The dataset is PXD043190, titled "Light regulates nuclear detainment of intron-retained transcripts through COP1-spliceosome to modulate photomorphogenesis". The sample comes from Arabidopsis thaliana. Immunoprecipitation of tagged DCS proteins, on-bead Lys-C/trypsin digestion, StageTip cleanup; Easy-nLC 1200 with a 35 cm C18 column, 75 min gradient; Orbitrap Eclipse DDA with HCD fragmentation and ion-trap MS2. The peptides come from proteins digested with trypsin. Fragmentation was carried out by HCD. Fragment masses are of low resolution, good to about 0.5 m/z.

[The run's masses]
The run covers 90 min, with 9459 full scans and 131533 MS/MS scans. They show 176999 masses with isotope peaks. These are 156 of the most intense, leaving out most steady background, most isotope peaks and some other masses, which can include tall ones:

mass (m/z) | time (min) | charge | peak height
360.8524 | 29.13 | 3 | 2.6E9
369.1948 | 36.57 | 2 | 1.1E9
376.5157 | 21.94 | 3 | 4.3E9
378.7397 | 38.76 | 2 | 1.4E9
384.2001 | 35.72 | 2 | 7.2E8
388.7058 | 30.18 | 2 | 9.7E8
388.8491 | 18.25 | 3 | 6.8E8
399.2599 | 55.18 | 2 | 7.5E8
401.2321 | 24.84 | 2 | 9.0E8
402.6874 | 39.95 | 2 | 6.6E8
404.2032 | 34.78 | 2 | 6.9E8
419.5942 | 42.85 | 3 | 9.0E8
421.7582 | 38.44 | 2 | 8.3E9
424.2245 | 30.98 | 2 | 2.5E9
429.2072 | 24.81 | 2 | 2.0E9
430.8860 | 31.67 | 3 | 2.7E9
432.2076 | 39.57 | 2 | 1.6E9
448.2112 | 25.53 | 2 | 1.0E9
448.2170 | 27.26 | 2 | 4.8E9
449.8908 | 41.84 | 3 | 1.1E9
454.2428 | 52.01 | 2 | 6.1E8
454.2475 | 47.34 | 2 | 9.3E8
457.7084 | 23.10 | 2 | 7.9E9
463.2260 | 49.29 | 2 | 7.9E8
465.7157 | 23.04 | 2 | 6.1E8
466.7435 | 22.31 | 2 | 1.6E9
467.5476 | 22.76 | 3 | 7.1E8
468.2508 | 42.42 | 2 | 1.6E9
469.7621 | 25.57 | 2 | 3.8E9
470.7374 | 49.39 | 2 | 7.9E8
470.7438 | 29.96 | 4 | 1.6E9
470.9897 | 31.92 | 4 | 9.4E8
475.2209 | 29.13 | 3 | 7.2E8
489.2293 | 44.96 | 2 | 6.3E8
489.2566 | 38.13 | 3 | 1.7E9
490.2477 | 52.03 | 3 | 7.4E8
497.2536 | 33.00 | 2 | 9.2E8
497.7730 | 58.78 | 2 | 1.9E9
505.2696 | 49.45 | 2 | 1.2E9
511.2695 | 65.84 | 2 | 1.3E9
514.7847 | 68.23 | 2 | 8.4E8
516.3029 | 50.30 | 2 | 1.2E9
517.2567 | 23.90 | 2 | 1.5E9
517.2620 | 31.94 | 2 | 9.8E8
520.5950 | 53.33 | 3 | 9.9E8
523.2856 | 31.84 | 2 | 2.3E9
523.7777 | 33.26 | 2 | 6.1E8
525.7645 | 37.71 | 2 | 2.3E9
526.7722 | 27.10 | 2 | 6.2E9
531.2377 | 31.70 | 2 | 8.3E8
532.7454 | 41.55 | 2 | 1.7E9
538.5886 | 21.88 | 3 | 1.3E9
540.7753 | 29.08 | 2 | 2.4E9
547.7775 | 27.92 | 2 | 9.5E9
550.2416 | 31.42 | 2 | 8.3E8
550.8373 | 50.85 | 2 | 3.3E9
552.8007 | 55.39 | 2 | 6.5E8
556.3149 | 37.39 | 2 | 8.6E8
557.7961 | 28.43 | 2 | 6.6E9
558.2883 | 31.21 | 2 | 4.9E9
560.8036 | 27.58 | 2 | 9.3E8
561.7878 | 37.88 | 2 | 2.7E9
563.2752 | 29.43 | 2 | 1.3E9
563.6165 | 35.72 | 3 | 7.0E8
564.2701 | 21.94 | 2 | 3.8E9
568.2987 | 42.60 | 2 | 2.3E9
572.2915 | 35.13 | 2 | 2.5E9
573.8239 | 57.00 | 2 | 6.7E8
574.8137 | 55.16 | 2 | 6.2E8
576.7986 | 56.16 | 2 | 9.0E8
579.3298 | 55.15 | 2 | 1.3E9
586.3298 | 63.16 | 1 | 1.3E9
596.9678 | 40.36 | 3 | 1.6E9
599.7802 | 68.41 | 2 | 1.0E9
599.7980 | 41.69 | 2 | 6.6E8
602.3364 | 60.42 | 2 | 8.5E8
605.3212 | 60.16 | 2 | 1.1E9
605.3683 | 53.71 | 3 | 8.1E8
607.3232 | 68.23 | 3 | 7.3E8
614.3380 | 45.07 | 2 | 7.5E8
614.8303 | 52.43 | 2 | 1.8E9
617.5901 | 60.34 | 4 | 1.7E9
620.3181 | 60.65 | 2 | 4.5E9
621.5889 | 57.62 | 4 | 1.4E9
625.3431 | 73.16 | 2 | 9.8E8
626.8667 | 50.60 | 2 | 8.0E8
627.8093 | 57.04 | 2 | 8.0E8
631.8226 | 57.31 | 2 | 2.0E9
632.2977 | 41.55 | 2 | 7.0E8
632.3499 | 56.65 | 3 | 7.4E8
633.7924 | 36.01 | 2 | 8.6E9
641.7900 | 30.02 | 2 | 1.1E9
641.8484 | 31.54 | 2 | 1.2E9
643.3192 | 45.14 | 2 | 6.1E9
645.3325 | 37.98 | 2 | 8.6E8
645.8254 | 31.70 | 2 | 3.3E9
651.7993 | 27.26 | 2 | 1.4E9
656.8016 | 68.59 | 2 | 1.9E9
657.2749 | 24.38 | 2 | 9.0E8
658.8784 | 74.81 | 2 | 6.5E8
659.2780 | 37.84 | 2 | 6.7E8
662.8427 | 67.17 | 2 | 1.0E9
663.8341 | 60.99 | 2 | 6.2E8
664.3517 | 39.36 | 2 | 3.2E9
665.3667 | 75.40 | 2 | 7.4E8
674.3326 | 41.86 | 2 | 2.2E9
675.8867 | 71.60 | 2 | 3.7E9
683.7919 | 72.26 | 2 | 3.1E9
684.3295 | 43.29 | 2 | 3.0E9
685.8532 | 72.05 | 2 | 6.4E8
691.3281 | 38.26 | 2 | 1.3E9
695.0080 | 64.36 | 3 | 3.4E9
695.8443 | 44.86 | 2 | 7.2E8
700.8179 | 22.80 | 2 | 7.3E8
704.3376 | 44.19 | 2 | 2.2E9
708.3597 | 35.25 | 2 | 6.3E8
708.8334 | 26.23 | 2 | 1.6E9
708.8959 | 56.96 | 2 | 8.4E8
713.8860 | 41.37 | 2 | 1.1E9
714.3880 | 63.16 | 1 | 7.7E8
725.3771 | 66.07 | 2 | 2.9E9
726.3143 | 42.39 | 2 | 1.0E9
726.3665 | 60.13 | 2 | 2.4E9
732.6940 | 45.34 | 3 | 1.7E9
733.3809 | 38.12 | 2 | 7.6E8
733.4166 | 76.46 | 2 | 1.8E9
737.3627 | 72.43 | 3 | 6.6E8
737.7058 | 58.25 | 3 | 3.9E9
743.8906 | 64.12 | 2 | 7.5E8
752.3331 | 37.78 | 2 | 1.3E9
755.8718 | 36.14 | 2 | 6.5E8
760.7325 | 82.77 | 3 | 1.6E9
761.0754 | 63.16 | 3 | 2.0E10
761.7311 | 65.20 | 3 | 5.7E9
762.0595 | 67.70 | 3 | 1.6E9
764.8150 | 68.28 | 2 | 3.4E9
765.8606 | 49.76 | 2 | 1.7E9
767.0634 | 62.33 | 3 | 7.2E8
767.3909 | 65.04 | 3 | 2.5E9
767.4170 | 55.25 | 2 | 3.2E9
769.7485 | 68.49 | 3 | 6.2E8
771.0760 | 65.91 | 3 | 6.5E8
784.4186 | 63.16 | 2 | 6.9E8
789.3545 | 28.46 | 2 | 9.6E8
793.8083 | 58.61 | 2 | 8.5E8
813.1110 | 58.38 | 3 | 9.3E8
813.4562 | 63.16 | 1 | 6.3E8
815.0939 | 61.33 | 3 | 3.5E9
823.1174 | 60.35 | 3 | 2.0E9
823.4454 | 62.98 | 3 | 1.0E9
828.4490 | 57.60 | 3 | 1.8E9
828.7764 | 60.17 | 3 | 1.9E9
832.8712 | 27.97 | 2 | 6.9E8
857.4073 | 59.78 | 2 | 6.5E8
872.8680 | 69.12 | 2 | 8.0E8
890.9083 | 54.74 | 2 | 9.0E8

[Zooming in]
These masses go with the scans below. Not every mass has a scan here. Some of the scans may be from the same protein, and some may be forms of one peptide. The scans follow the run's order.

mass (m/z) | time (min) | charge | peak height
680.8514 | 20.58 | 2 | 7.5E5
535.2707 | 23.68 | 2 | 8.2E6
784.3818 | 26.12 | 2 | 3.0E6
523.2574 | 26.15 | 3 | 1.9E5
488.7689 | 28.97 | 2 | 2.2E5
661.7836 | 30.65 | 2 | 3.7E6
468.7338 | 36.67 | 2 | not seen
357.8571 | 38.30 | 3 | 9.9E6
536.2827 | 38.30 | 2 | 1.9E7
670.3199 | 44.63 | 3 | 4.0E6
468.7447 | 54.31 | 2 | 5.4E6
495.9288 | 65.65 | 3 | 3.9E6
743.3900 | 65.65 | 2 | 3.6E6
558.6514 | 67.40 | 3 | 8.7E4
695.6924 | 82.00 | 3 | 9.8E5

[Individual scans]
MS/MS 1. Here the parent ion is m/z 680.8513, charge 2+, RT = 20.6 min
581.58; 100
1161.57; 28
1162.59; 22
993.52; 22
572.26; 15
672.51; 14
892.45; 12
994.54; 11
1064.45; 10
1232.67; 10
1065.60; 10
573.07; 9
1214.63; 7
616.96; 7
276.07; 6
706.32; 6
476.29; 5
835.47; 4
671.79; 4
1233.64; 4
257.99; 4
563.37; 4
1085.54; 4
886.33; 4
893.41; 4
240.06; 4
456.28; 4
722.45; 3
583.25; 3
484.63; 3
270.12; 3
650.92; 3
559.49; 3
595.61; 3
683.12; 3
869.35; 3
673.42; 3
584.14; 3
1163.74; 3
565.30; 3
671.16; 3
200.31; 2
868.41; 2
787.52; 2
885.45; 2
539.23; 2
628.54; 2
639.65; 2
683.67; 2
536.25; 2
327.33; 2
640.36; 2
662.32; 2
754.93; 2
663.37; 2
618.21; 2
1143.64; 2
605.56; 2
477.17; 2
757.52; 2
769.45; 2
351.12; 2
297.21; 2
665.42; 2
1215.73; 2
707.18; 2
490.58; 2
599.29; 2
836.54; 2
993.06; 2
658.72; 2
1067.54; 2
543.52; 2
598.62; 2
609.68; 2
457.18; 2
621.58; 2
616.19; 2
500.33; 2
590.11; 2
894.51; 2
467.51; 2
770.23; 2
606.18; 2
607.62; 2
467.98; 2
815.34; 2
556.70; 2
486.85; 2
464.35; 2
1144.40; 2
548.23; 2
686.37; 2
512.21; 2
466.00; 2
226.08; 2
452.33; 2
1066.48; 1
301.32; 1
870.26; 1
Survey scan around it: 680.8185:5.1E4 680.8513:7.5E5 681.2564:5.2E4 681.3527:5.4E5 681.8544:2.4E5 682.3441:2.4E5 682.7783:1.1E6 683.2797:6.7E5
Putative IDs:
1) KAPATGETETVEK: 99%
Protein: BSD domain-containing protein (At1g26300, A0A5S9W0M2)
Annotation:
276.07,y2
476.29,y4
477.17,y4 iso1
572.26,y11-H2O++
581.58,y11++
616.96,y12++
706.32,y6
707.18,y6 iso1
835.47,y7
836.54,y7 iso1
868.41,b9-NH3
885.45,b9
892.45,y8
893.41,y8 iso1
993.52,y9
994.54,y9 iso1
1064.45,y10
1085.54,b11
1143.64,y11-H2O
1161.57,y11
1162.59,y11 iso1
1232.67,y12
1233.64,y12 iso1

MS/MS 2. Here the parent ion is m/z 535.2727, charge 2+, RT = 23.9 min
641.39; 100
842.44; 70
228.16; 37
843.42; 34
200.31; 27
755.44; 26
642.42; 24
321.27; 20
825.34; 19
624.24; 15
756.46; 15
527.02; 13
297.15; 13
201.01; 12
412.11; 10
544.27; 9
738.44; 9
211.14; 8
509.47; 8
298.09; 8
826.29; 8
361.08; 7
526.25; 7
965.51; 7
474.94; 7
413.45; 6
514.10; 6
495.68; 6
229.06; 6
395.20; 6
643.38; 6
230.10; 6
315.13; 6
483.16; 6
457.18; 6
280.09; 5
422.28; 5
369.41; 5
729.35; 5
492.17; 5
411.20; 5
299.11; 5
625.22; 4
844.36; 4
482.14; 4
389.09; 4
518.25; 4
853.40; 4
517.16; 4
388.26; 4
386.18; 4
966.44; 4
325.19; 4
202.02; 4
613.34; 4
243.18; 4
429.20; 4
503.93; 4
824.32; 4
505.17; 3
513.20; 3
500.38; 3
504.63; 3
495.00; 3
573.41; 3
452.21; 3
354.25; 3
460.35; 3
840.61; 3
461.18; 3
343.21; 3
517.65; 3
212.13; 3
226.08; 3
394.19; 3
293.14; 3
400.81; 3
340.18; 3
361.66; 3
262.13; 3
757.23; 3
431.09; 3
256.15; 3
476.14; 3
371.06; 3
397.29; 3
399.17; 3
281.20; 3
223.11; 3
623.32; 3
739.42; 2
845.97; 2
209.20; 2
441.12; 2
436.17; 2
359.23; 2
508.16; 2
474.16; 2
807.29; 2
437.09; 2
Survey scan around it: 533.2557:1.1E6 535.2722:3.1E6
Putative IDs:
1) NLSNPSARPN: 99%
Protein: Eukaryotic translation initiation factor 3 subunit D (TIF3D1, P56820)
Annotation:
211.14,b2-NH3
228.16,b2
297.15,b3-H2O
315.13,b3
321.27,y6++
386.18,y3
411.20,b4-H2O
412.11,b4-NH3
429.20,b4
457.18,y4
544.27,y5
613.34,b6
623.32,y6-H2O
624.24,y6-NH3
625.22,y6-NH3 iso1
641.39,y6
642.42,y6 iso1
738.44,y7-NH3
739.42,y7-NH3 iso1
755.44,y7
756.46,y7 iso1
825.34,y8-NH3
826.29,y8-NH3 iso1
842.44,y8
843.42,y8 iso1

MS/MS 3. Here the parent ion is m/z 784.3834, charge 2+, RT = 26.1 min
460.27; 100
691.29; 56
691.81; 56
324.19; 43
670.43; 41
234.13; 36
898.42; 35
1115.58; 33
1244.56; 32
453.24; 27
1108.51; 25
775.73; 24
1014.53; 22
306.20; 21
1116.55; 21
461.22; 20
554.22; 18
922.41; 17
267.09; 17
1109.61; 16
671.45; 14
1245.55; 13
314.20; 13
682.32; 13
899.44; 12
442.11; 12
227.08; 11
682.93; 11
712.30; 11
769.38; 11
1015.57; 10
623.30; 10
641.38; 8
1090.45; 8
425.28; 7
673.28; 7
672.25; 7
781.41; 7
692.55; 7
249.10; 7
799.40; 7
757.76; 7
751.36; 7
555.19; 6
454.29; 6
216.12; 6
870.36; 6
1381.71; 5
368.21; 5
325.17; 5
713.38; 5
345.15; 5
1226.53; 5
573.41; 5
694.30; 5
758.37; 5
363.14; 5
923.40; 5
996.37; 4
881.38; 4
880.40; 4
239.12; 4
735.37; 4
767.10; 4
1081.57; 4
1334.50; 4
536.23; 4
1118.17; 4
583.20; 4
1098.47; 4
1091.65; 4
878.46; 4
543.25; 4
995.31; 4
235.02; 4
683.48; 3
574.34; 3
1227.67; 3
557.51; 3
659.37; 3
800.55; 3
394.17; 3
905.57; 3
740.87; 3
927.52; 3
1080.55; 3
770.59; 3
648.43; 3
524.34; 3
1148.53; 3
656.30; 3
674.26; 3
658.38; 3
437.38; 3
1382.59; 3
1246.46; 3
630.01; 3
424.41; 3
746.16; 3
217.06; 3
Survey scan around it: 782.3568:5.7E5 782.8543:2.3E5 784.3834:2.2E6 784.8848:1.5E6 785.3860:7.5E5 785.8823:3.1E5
Putative IDs:
1) SVHETSQEPLPESK: 99%
Protein: Eukaryotic translation initiation factor 3 subunit D (TIF3D1, P56820)
Annotation:
216.12,y2-H2O
234.13,y2
306.20,b3-H2O
324.19,b3
345.15,y3-H2O
363.14,y3
425.28,a4
453.24,b4
454.29,b4 iso1
460.27,y4
461.22,y4 iso1
536.23,b5-H2O
554.22,b5
555.19,b5 iso1
573.41,y5
623.30,b6-H2O
641.38,b6
670.43,y6
671.45,y6 iso1
682.32,y12-H2O++
691.29,y12++
740.87,y13++
751.36,b7-H2O
769.38,b7
775.73,precursor-H2O++
781.41,y7-H2O
799.40,y7
800.55,y7 iso1
880.40,b8-H2O
881.38,b8-NH3
898.42,b8
899.44,b8 iso1
927.52,y8
1014.53,y9
1015.57,y9 iso1
1080.55,a10
1090.45,b10-H2O
1108.51,b10
1109.61,b10 iso1
1115.58,y10
1116.55,y10 iso1
1226.53,y11-H2O
1244.56,y11
1245.55,y11 iso1
1381.71,y12
1382.59,y12 iso1

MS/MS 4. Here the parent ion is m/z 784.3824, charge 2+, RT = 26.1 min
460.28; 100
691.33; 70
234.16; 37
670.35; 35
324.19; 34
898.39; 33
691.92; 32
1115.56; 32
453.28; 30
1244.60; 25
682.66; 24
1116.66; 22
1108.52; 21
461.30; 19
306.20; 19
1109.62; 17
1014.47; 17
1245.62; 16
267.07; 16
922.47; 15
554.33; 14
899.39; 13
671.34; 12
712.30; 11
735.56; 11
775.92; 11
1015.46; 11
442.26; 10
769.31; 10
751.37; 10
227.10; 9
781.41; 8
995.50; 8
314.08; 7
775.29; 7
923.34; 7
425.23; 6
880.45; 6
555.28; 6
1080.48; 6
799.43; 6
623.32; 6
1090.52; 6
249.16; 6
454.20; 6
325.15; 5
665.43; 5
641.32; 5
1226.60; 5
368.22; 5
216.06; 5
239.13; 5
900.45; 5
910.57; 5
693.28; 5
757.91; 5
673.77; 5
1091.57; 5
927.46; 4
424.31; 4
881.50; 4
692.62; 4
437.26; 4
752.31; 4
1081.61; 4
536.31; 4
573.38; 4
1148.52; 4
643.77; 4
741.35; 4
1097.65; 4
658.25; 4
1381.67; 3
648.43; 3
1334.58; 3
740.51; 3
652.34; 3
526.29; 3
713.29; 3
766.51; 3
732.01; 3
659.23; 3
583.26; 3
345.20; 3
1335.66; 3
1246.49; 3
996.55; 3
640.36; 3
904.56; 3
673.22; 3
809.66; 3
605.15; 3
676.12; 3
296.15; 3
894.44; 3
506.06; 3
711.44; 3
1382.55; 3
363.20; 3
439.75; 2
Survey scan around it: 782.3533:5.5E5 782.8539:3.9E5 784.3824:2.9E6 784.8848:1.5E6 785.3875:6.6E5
The same precursor as scan 3 and at about the same time. The peaks in common include scan 3's y6, y7, y8, y9, y10, y11, y12 and y12++.
Putative IDs:
1) SVHETSQEPLPESK: 99%
Protein: Eukaryotic translation initiation factor 3 subunit D (TIF3D1, P56820)
Annotation:
234.16,y2
296.15,a3
306.20,b3-H2O
324.19,b3
345.20,y3-H2O
363.20,y3
425.23,a4
442.26,y4-H2O
453.28,b4
454.20,b4 iso1
460.28,y4
461.30,y4 iso1
526.29,a5
536.31,b5-H2O
554.33,b5
573.38,y5
623.32,b6-H2O
641.32,b6
652.34,y6-H2O
670.35,y6
671.34,y6 iso1
691.33,y12++
751.37,b7-H2O
769.31,b7
781.41,y7-H2O
799.43,y7
880.45,b8-H2O
898.39,b8
899.39,b8 iso1
927.46,y8
995.50,b9
1014.47,y9
1015.46,y9 iso1
1090.52,b10-H2O
1097.65,y10-H2O
1108.52,b10
1109.62,b10 iso1
1115.56,y10
1116.66,y10 iso1
1226.60,y11-H2O
1244.60,y11
1245.62,y11 iso1
1334.58,b12
1335.66,b12 iso1
1381.67,y12
1382.55,y12 iso1

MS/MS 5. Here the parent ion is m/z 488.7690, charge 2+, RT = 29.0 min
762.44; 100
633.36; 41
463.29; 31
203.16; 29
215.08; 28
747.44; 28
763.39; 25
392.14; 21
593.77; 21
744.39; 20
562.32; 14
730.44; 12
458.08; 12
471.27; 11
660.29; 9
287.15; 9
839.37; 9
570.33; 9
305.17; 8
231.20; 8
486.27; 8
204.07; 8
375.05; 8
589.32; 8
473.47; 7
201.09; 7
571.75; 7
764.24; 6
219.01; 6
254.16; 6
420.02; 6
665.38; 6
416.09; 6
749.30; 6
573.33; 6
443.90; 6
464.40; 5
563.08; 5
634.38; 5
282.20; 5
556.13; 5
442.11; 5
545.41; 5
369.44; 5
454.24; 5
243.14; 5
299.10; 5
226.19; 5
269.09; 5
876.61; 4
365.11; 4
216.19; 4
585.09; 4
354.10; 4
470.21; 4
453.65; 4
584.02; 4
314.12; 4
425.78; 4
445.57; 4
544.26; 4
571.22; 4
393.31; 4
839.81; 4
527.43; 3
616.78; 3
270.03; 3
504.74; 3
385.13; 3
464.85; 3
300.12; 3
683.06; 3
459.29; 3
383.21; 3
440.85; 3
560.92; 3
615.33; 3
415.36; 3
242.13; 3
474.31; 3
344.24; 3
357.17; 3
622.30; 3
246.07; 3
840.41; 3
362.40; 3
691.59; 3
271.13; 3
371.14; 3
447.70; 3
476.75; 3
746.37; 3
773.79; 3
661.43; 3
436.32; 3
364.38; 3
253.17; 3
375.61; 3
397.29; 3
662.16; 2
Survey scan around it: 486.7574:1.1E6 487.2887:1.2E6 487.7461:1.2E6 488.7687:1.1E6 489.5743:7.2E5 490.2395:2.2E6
Putative IDs:
1) TLEAVASTGK: 99%
Protein: Serine/threonine-protein phosphatase 4 regulatory subunit-like protein (PP4R2L, Q8VY58)
Annotation:
215.08,b2
287.15,y3-H2O
305.17,y3
344.24,b3
392.14,y4
393.31,y4 iso1
397.29,b4-H2O
463.29,y5
464.40,y5 iso1
544.26,y6-H2O
562.32,y6
615.33,y7-H2O
633.36,y7
634.38,y7 iso1
744.39,y8-H2O
762.44,y8
763.39,y8 iso1

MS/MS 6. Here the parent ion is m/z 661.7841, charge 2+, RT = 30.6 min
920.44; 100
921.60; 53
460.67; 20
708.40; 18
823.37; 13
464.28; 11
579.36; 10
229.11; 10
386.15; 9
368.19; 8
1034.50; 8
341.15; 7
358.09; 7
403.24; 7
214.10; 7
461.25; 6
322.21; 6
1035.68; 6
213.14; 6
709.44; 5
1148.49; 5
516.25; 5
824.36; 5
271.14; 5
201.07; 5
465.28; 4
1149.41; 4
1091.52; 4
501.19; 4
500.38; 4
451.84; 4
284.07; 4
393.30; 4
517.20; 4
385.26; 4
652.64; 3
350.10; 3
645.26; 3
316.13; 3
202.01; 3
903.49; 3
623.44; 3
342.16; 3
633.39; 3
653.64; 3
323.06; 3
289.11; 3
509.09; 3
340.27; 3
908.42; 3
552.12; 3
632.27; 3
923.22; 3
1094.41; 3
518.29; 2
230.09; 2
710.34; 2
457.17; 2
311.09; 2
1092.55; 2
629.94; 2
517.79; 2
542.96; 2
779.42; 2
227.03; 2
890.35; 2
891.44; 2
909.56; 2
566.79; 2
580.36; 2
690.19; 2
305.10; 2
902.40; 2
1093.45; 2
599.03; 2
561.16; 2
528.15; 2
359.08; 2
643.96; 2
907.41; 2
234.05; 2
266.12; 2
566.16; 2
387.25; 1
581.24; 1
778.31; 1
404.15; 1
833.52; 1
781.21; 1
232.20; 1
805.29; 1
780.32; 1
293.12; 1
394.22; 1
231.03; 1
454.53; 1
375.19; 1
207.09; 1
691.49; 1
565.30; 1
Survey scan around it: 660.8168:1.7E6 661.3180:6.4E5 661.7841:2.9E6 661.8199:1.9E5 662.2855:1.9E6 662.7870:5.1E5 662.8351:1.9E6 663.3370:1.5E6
Putative IDs:
1) SSGGNPDEDAAFR: 99%
Protein: Eukaryotic translation initiation factor 3 subunit D (TIF3D1, P56820)
Annotation:
214.10,b3-H2O
271.14,b4-H2O
289.11,b4
322.21,y2
385.26,b5-H2O
386.15,b5-NH3
387.25,b5-NH3 iso1
393.30,y3
394.22,y3 iso1
403.24,b5
404.15,b5 iso1
460.67,y8++
464.28,y4
465.28,y4 iso1
500.38,b6
517.79,y9++
579.36,y5
580.36,y5 iso1
708.40,y6
709.44,y6 iso1
823.37,y7
824.36,y7 iso1
903.49,y8-NH3
920.44,y8
921.60,y8 iso1
1034.50,y9
1035.68,y9 iso1
1091.52,y10
1092.55,y10 iso1

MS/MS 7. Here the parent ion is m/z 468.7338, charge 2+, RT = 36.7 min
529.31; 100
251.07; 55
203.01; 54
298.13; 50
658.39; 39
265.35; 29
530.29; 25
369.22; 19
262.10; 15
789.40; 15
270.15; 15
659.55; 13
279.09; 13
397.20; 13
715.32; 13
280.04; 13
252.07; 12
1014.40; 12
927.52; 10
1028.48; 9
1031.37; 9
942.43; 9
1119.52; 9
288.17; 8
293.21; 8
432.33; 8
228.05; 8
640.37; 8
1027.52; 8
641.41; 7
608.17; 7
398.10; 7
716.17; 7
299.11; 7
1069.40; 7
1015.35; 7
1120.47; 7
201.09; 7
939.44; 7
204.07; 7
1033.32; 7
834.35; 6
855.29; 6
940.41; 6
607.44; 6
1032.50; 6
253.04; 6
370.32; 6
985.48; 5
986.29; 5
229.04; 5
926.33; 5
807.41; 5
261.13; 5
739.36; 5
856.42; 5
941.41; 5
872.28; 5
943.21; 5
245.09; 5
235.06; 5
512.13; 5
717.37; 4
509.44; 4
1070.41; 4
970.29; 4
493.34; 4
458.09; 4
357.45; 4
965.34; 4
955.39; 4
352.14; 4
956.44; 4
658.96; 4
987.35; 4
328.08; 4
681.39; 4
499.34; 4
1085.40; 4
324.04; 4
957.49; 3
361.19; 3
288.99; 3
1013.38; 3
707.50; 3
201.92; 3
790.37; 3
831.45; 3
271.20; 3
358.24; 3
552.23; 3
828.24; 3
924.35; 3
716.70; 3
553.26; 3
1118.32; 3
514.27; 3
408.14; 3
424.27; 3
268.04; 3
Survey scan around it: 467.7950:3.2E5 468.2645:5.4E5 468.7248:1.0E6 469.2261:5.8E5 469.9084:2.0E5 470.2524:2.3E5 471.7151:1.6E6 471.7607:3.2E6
Putative IDs:
1) FMEPAVSR: 99%
Protein: hypothetical protein (AN1_LOCUS9423, A0A5S9X2M9)
Annotation:
245.09,y2-NH3
251.07,a2
261.13,b2-H2O
262.10,y2
265.35,y5++
279.09,b2
361.19,y3
408.14,b3
432.33,y4
529.31,y5
530.29,y5 iso1
640.37,y6-H2O
658.39,y6
789.40,y7
790.37,y7 iso1

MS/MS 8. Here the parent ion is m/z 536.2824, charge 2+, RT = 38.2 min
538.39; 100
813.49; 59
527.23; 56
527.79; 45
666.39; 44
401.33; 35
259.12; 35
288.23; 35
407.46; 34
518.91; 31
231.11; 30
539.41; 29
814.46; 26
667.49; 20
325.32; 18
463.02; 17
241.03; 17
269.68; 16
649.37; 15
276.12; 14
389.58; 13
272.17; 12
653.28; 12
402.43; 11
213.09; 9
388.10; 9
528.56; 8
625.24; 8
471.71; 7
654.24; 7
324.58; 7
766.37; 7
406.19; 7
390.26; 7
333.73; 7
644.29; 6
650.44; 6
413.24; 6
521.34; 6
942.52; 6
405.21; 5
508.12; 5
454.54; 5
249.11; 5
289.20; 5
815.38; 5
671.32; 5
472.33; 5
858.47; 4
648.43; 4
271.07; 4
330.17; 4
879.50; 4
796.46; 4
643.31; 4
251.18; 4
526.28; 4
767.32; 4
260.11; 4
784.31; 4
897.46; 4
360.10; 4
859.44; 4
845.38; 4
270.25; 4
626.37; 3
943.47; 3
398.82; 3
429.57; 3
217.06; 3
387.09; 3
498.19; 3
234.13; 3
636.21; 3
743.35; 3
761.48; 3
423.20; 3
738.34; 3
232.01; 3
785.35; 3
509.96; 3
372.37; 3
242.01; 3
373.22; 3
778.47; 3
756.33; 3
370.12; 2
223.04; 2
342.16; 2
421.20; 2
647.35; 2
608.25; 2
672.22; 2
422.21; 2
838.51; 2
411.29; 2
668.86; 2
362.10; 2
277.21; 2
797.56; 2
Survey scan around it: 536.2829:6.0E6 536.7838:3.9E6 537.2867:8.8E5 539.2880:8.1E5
Putative IDs:
1) EEFQHILR: 99%
Protein: Small ribosomal subunit protein uS13z/uS13y/uS13x (RPS18A, P34788)
Annotation:
231.11,a2
241.03,b2-H2O
259.12,b2
269.68,y4++
288.23,y2
388.10,b3-H2O
401.33,y3
402.43,y3 iso1
406.19,b3
407.46,y6++
463.02,y7-H2O++
521.34,y4-NH3
527.23,precursor-H2O++
538.39,y4
539.41,y4 iso1
649.37,y5-NH3
650.44,y5-NH3 iso1
653.28,b5-H2O
666.39,y5
667.49,y5 iso1
671.32,b5
672.22,b5 iso1
766.37,b6-H2O
784.31,b6
796.46,y6-NH3
797.56,y6-NH3 iso1
813.49,y6
814.46,y6 iso1
879.50,b7-H2O
897.46,b7
942.52,y7
943.47,y7 iso1

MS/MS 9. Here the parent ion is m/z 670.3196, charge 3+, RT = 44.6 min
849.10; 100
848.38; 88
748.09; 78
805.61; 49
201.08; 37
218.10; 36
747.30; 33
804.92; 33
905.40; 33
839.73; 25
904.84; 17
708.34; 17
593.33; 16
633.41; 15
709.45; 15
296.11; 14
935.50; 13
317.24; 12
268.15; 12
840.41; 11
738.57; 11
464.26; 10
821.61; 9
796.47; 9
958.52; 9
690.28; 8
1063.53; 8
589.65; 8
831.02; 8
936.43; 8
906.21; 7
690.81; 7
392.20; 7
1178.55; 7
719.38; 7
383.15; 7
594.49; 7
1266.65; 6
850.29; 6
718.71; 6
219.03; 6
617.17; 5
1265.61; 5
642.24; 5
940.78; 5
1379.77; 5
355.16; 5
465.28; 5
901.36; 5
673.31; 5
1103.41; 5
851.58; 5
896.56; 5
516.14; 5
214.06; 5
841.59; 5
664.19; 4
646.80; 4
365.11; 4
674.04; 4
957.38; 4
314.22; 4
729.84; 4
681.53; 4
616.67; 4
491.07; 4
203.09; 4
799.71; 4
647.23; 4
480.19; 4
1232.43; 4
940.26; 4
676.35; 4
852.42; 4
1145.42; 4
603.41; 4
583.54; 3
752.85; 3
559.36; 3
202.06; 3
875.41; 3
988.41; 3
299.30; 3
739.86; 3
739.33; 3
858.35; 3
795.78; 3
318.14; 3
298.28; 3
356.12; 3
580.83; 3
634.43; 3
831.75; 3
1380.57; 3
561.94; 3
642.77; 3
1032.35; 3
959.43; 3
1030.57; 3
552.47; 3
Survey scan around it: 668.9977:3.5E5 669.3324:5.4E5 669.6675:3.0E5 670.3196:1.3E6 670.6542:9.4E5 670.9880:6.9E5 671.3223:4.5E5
Putative IDs:
1) EALSDGGNSDKNIDEFVAK: 99%
Protein: UDP-glycosyltransferase 74D1 (UGT74D1, Q9SKC5)
Annotation:
201.08,b2
218.10,y2
296.11,b3-H2O
314.22,b3
317.24,y3
383.15,b4-H2O
464.26,y4
516.14,b5
593.33,y5
594.49,y5 iso1
633.41,y11++
690.28,y12++ or y6-H2O
708.34,y6
738.57,y14-H2O++
747.30,y14++
804.92,y15++
821.61,y7
839.73,y16-H2O++ or y16-NH3++
848.38,y16++
905.40,y17++
935.50,y8
936.43,y8 iso1
1063.53,y9
1178.55,y10
1265.61,y11
1379.77,y12

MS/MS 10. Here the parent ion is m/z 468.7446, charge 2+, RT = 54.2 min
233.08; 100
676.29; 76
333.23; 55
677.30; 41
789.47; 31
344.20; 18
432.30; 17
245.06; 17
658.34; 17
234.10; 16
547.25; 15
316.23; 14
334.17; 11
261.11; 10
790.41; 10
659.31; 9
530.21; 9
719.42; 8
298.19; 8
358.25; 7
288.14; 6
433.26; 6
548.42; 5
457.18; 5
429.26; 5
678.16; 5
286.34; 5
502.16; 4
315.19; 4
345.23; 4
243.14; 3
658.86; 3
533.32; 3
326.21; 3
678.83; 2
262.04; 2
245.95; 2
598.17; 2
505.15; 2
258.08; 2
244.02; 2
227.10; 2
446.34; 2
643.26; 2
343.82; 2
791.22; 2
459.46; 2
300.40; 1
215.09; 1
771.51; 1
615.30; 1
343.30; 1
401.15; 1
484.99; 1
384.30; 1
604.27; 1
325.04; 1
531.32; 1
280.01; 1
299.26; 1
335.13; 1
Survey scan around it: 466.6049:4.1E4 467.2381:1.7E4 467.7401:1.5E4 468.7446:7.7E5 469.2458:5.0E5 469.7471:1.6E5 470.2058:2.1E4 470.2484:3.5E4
Putative IDs:
1) FIEDVWK: 95%
Protein: UDP-glycosyltransferase 74D1 (UGT74D1, Q9SKC5) (or a close relative)
Annotation:
233.08,a2
243.14,b2-H2O
261.11,b2
315.19,y2-H2O
316.23,y2-NH3
333.23,y2
432.30,y3
433.26,y3 iso1
505.15,b4
530.21,y4-NH3
531.32,y4-NH3 iso1
547.25,y4
548.42,y4 iso1
658.34,y5-H2O
676.29,y5
677.30,y5 iso1
789.47,y6
790.41,b6
791.22,b6 iso1

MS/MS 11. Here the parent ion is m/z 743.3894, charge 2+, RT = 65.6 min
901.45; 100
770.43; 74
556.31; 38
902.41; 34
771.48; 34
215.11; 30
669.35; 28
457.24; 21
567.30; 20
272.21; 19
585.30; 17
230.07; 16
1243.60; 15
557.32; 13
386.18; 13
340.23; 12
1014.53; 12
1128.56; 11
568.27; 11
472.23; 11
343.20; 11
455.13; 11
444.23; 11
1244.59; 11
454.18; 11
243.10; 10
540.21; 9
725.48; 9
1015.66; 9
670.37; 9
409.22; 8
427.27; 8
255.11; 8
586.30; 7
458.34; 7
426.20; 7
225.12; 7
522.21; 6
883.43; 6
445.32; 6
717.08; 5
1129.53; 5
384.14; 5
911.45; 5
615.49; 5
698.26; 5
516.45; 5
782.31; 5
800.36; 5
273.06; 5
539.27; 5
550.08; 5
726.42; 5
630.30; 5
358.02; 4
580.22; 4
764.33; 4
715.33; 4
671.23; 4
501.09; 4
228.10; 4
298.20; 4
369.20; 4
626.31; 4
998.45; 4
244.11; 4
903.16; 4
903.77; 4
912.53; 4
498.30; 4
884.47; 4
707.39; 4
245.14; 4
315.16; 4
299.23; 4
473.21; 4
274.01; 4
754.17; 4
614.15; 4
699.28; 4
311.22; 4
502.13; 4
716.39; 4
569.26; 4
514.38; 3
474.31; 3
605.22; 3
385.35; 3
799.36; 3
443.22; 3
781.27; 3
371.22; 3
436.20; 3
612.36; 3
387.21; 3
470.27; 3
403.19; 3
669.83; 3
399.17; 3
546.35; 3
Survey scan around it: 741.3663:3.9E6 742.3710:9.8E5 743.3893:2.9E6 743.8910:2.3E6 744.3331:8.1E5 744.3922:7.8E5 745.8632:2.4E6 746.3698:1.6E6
Putative IDs:
1) EIDNLMTIVANPR: 99%
Protein: Small ribosomal subunit protein uS13z/uS13y/uS13x (RPS18A, P34788)
Annotation:
215.11,a2
225.12,b2-H2O
243.10,b2
255.11,y2-NH3
272.21,y2
340.23,b3-H2O
369.20,y3-NH3
386.18,y3
387.21,y3 iso1
444.23,a4
454.18,b4-H2O
455.13,b4-NH3
457.24,y4
458.34,y4 iso1
472.23,b4
473.21,b4 iso1
539.27,y5-NH3
556.31,y5
557.32,y5 iso1
567.30,b5-H2O
585.30,b5
586.30,b5 iso1
669.35,y6
698.26,b6-H2O
770.43,y7
771.48,y7 iso1
799.36,b7-H2O
800.36,b7-NH3
883.43,y8-H2O
901.45,y8
902.41,y8 iso1
1014.53,y9
1015.66,y9 iso1
1128.56,y10
1129.53,y10 iso1
1243.60,y11
1244.59,y11 iso1

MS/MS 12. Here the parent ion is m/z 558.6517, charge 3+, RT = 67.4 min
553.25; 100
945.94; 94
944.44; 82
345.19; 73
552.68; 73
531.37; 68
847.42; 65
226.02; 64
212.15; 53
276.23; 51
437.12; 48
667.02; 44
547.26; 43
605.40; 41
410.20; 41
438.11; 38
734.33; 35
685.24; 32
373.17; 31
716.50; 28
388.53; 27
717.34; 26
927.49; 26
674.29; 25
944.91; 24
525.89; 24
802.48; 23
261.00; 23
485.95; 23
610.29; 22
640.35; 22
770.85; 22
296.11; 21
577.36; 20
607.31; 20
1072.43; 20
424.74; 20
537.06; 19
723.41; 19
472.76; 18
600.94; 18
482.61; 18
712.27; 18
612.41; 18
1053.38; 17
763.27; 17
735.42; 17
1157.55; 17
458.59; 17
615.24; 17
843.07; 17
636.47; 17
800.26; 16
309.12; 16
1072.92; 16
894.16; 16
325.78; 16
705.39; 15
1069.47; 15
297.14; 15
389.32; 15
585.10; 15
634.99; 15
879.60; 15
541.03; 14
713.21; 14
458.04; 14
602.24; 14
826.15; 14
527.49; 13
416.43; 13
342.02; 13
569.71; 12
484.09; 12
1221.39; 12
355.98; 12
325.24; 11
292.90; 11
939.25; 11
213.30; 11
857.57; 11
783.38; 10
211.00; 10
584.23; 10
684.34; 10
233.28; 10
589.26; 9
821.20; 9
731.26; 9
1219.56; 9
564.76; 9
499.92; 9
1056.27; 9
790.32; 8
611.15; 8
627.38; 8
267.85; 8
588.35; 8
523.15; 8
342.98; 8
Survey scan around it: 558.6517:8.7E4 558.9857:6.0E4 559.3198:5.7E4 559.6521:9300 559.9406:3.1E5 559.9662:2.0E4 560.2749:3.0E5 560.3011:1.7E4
Putative IDs:
1) QNVIM(ox)KPIEFLLGR: 99%
Protein: Transcription termination factor MTERF4, chloroplastic (AN1_LOCUS10917, A0A5S9X6T8)
Annotation:
226.02,b2-NH3
345.19,y3
424.74,y7++
472.76,y8++
537.06,y9++
552.68,precursor-H2O+++
584.23,b5-H2O
588.35,y5-NH3
602.24,b5
605.40,y5
610.29,y10++
667.02,y11++
716.50,y12++
734.33,y6
735.42,y6 iso1
847.42,y7
944.44,y8
1069.47,b9
1219.56,y10

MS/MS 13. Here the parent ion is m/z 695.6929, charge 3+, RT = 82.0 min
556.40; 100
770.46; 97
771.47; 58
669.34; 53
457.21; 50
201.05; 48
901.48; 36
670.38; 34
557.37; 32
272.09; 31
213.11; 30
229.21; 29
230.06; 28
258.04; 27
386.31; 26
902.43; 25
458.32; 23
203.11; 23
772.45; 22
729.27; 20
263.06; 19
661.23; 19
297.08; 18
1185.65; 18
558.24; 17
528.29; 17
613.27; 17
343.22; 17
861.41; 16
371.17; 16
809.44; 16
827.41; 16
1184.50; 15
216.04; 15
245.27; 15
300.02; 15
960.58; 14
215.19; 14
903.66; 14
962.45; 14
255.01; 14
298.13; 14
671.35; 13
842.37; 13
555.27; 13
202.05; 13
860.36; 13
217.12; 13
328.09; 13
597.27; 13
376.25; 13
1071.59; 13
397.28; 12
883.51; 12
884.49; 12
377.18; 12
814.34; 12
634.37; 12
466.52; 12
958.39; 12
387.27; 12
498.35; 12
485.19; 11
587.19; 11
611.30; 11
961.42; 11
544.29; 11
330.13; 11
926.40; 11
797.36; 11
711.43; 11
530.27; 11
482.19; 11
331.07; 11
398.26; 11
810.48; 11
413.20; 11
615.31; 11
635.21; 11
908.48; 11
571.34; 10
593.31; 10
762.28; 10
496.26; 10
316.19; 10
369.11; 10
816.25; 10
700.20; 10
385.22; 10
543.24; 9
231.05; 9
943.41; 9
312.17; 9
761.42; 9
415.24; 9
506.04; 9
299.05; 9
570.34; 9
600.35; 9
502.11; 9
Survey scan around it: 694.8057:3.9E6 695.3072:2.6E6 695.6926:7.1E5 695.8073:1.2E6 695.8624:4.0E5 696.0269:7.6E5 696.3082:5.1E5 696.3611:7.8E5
Relative to scan 11, this peptide measures about 599.29 Da heavier. Shared peaks include that scan's y2, y4, y5, y6, y7 and y8. Moved by the same mass: scan 11's b2 to 842.37 (b9 here), b5 to 1184.50 (b12 here).
Putative IDs:
1) AGELSAAEIDNLMTIVANPR: 99%
Protein: Small ribosomal subunit protein uS13z/uS13y/uS13x (RPS18A, P34788)
Annotation:
258.04,b3
272.09,y2
343.22,a4
369.11,y3-NH3
371.17,b4
457.21,y4
556.40,y5
557.37,y5 iso1
600.35,b7
669.34,y6
729.27,b8
770.46,y7
771.47,y7 iso1
842.37,b9
901.48,y8
902.43,y8 iso1
1184.50,b12

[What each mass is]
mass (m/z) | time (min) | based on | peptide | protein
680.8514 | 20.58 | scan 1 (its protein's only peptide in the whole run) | KAPATGETETVEK | BSD domain-containing protein (A0A5S9W0M2) (rests on one peptide)
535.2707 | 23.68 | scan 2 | NLSNPSARPN | TIF3D1
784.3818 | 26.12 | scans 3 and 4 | SVHETSQEPLPESK | TIF3D1
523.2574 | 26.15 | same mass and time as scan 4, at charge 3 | SVHETSQEPLPESK | TIF3D1
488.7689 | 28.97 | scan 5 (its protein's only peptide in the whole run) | TLEAVASTGK | PP4R2L (rests on one peptide)
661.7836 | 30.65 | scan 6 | SSGGNPDEDAAFR | TIF3D1
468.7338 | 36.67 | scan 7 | FMEPAVSR | hypothetical protein (A0A5S9X2M9)
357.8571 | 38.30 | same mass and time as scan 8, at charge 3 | EEFQHILR | RPS18A
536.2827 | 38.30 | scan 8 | EEFQHILR | RPS18A
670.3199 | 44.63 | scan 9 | EALSDGGNSDKNIDEFVAK | UGT74D1
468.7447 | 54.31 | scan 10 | FIEDVWK | UGT74D1 (or a close relative)
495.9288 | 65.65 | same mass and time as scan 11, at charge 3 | EIDNLMTIVANPR | RPS18A
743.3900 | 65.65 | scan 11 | EIDNLMTIVANPR | RPS18A
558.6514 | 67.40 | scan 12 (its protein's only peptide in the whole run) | QNVIM(ox)KPIEFLLGR | Transcription termination factor MTERF4, chloroplastic (A0A5S9X6T8) (rests on one peptide)
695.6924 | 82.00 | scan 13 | AGELSAAEIDNLMTIVANPR | RPS18A

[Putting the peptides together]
- Scans 2, 3, 4 and 6: 3 peptides of Eukaryotic translation initiation factor 3 subunit D (TIF3D1, P56820). These scans cover residues 64-73, 99-111 and 314-327 of its 591 residues.
- Scans 8, 11 and 13: 3 peptides of Small ribosomal subunit protein uS13z/uS13y/uS13x (RPS18A, P34788). These scans cover residues 7-14 and 56-75 of its 152 residues.
- Scans 9 and 10: 2 peptides of UDP-glycosyltransferase 74D1 (UGT74D1, Q9SKC5). These scans cover residues 380-386 and 435-453 of its 456 residues. 1 of the peptides could also come from a close relative.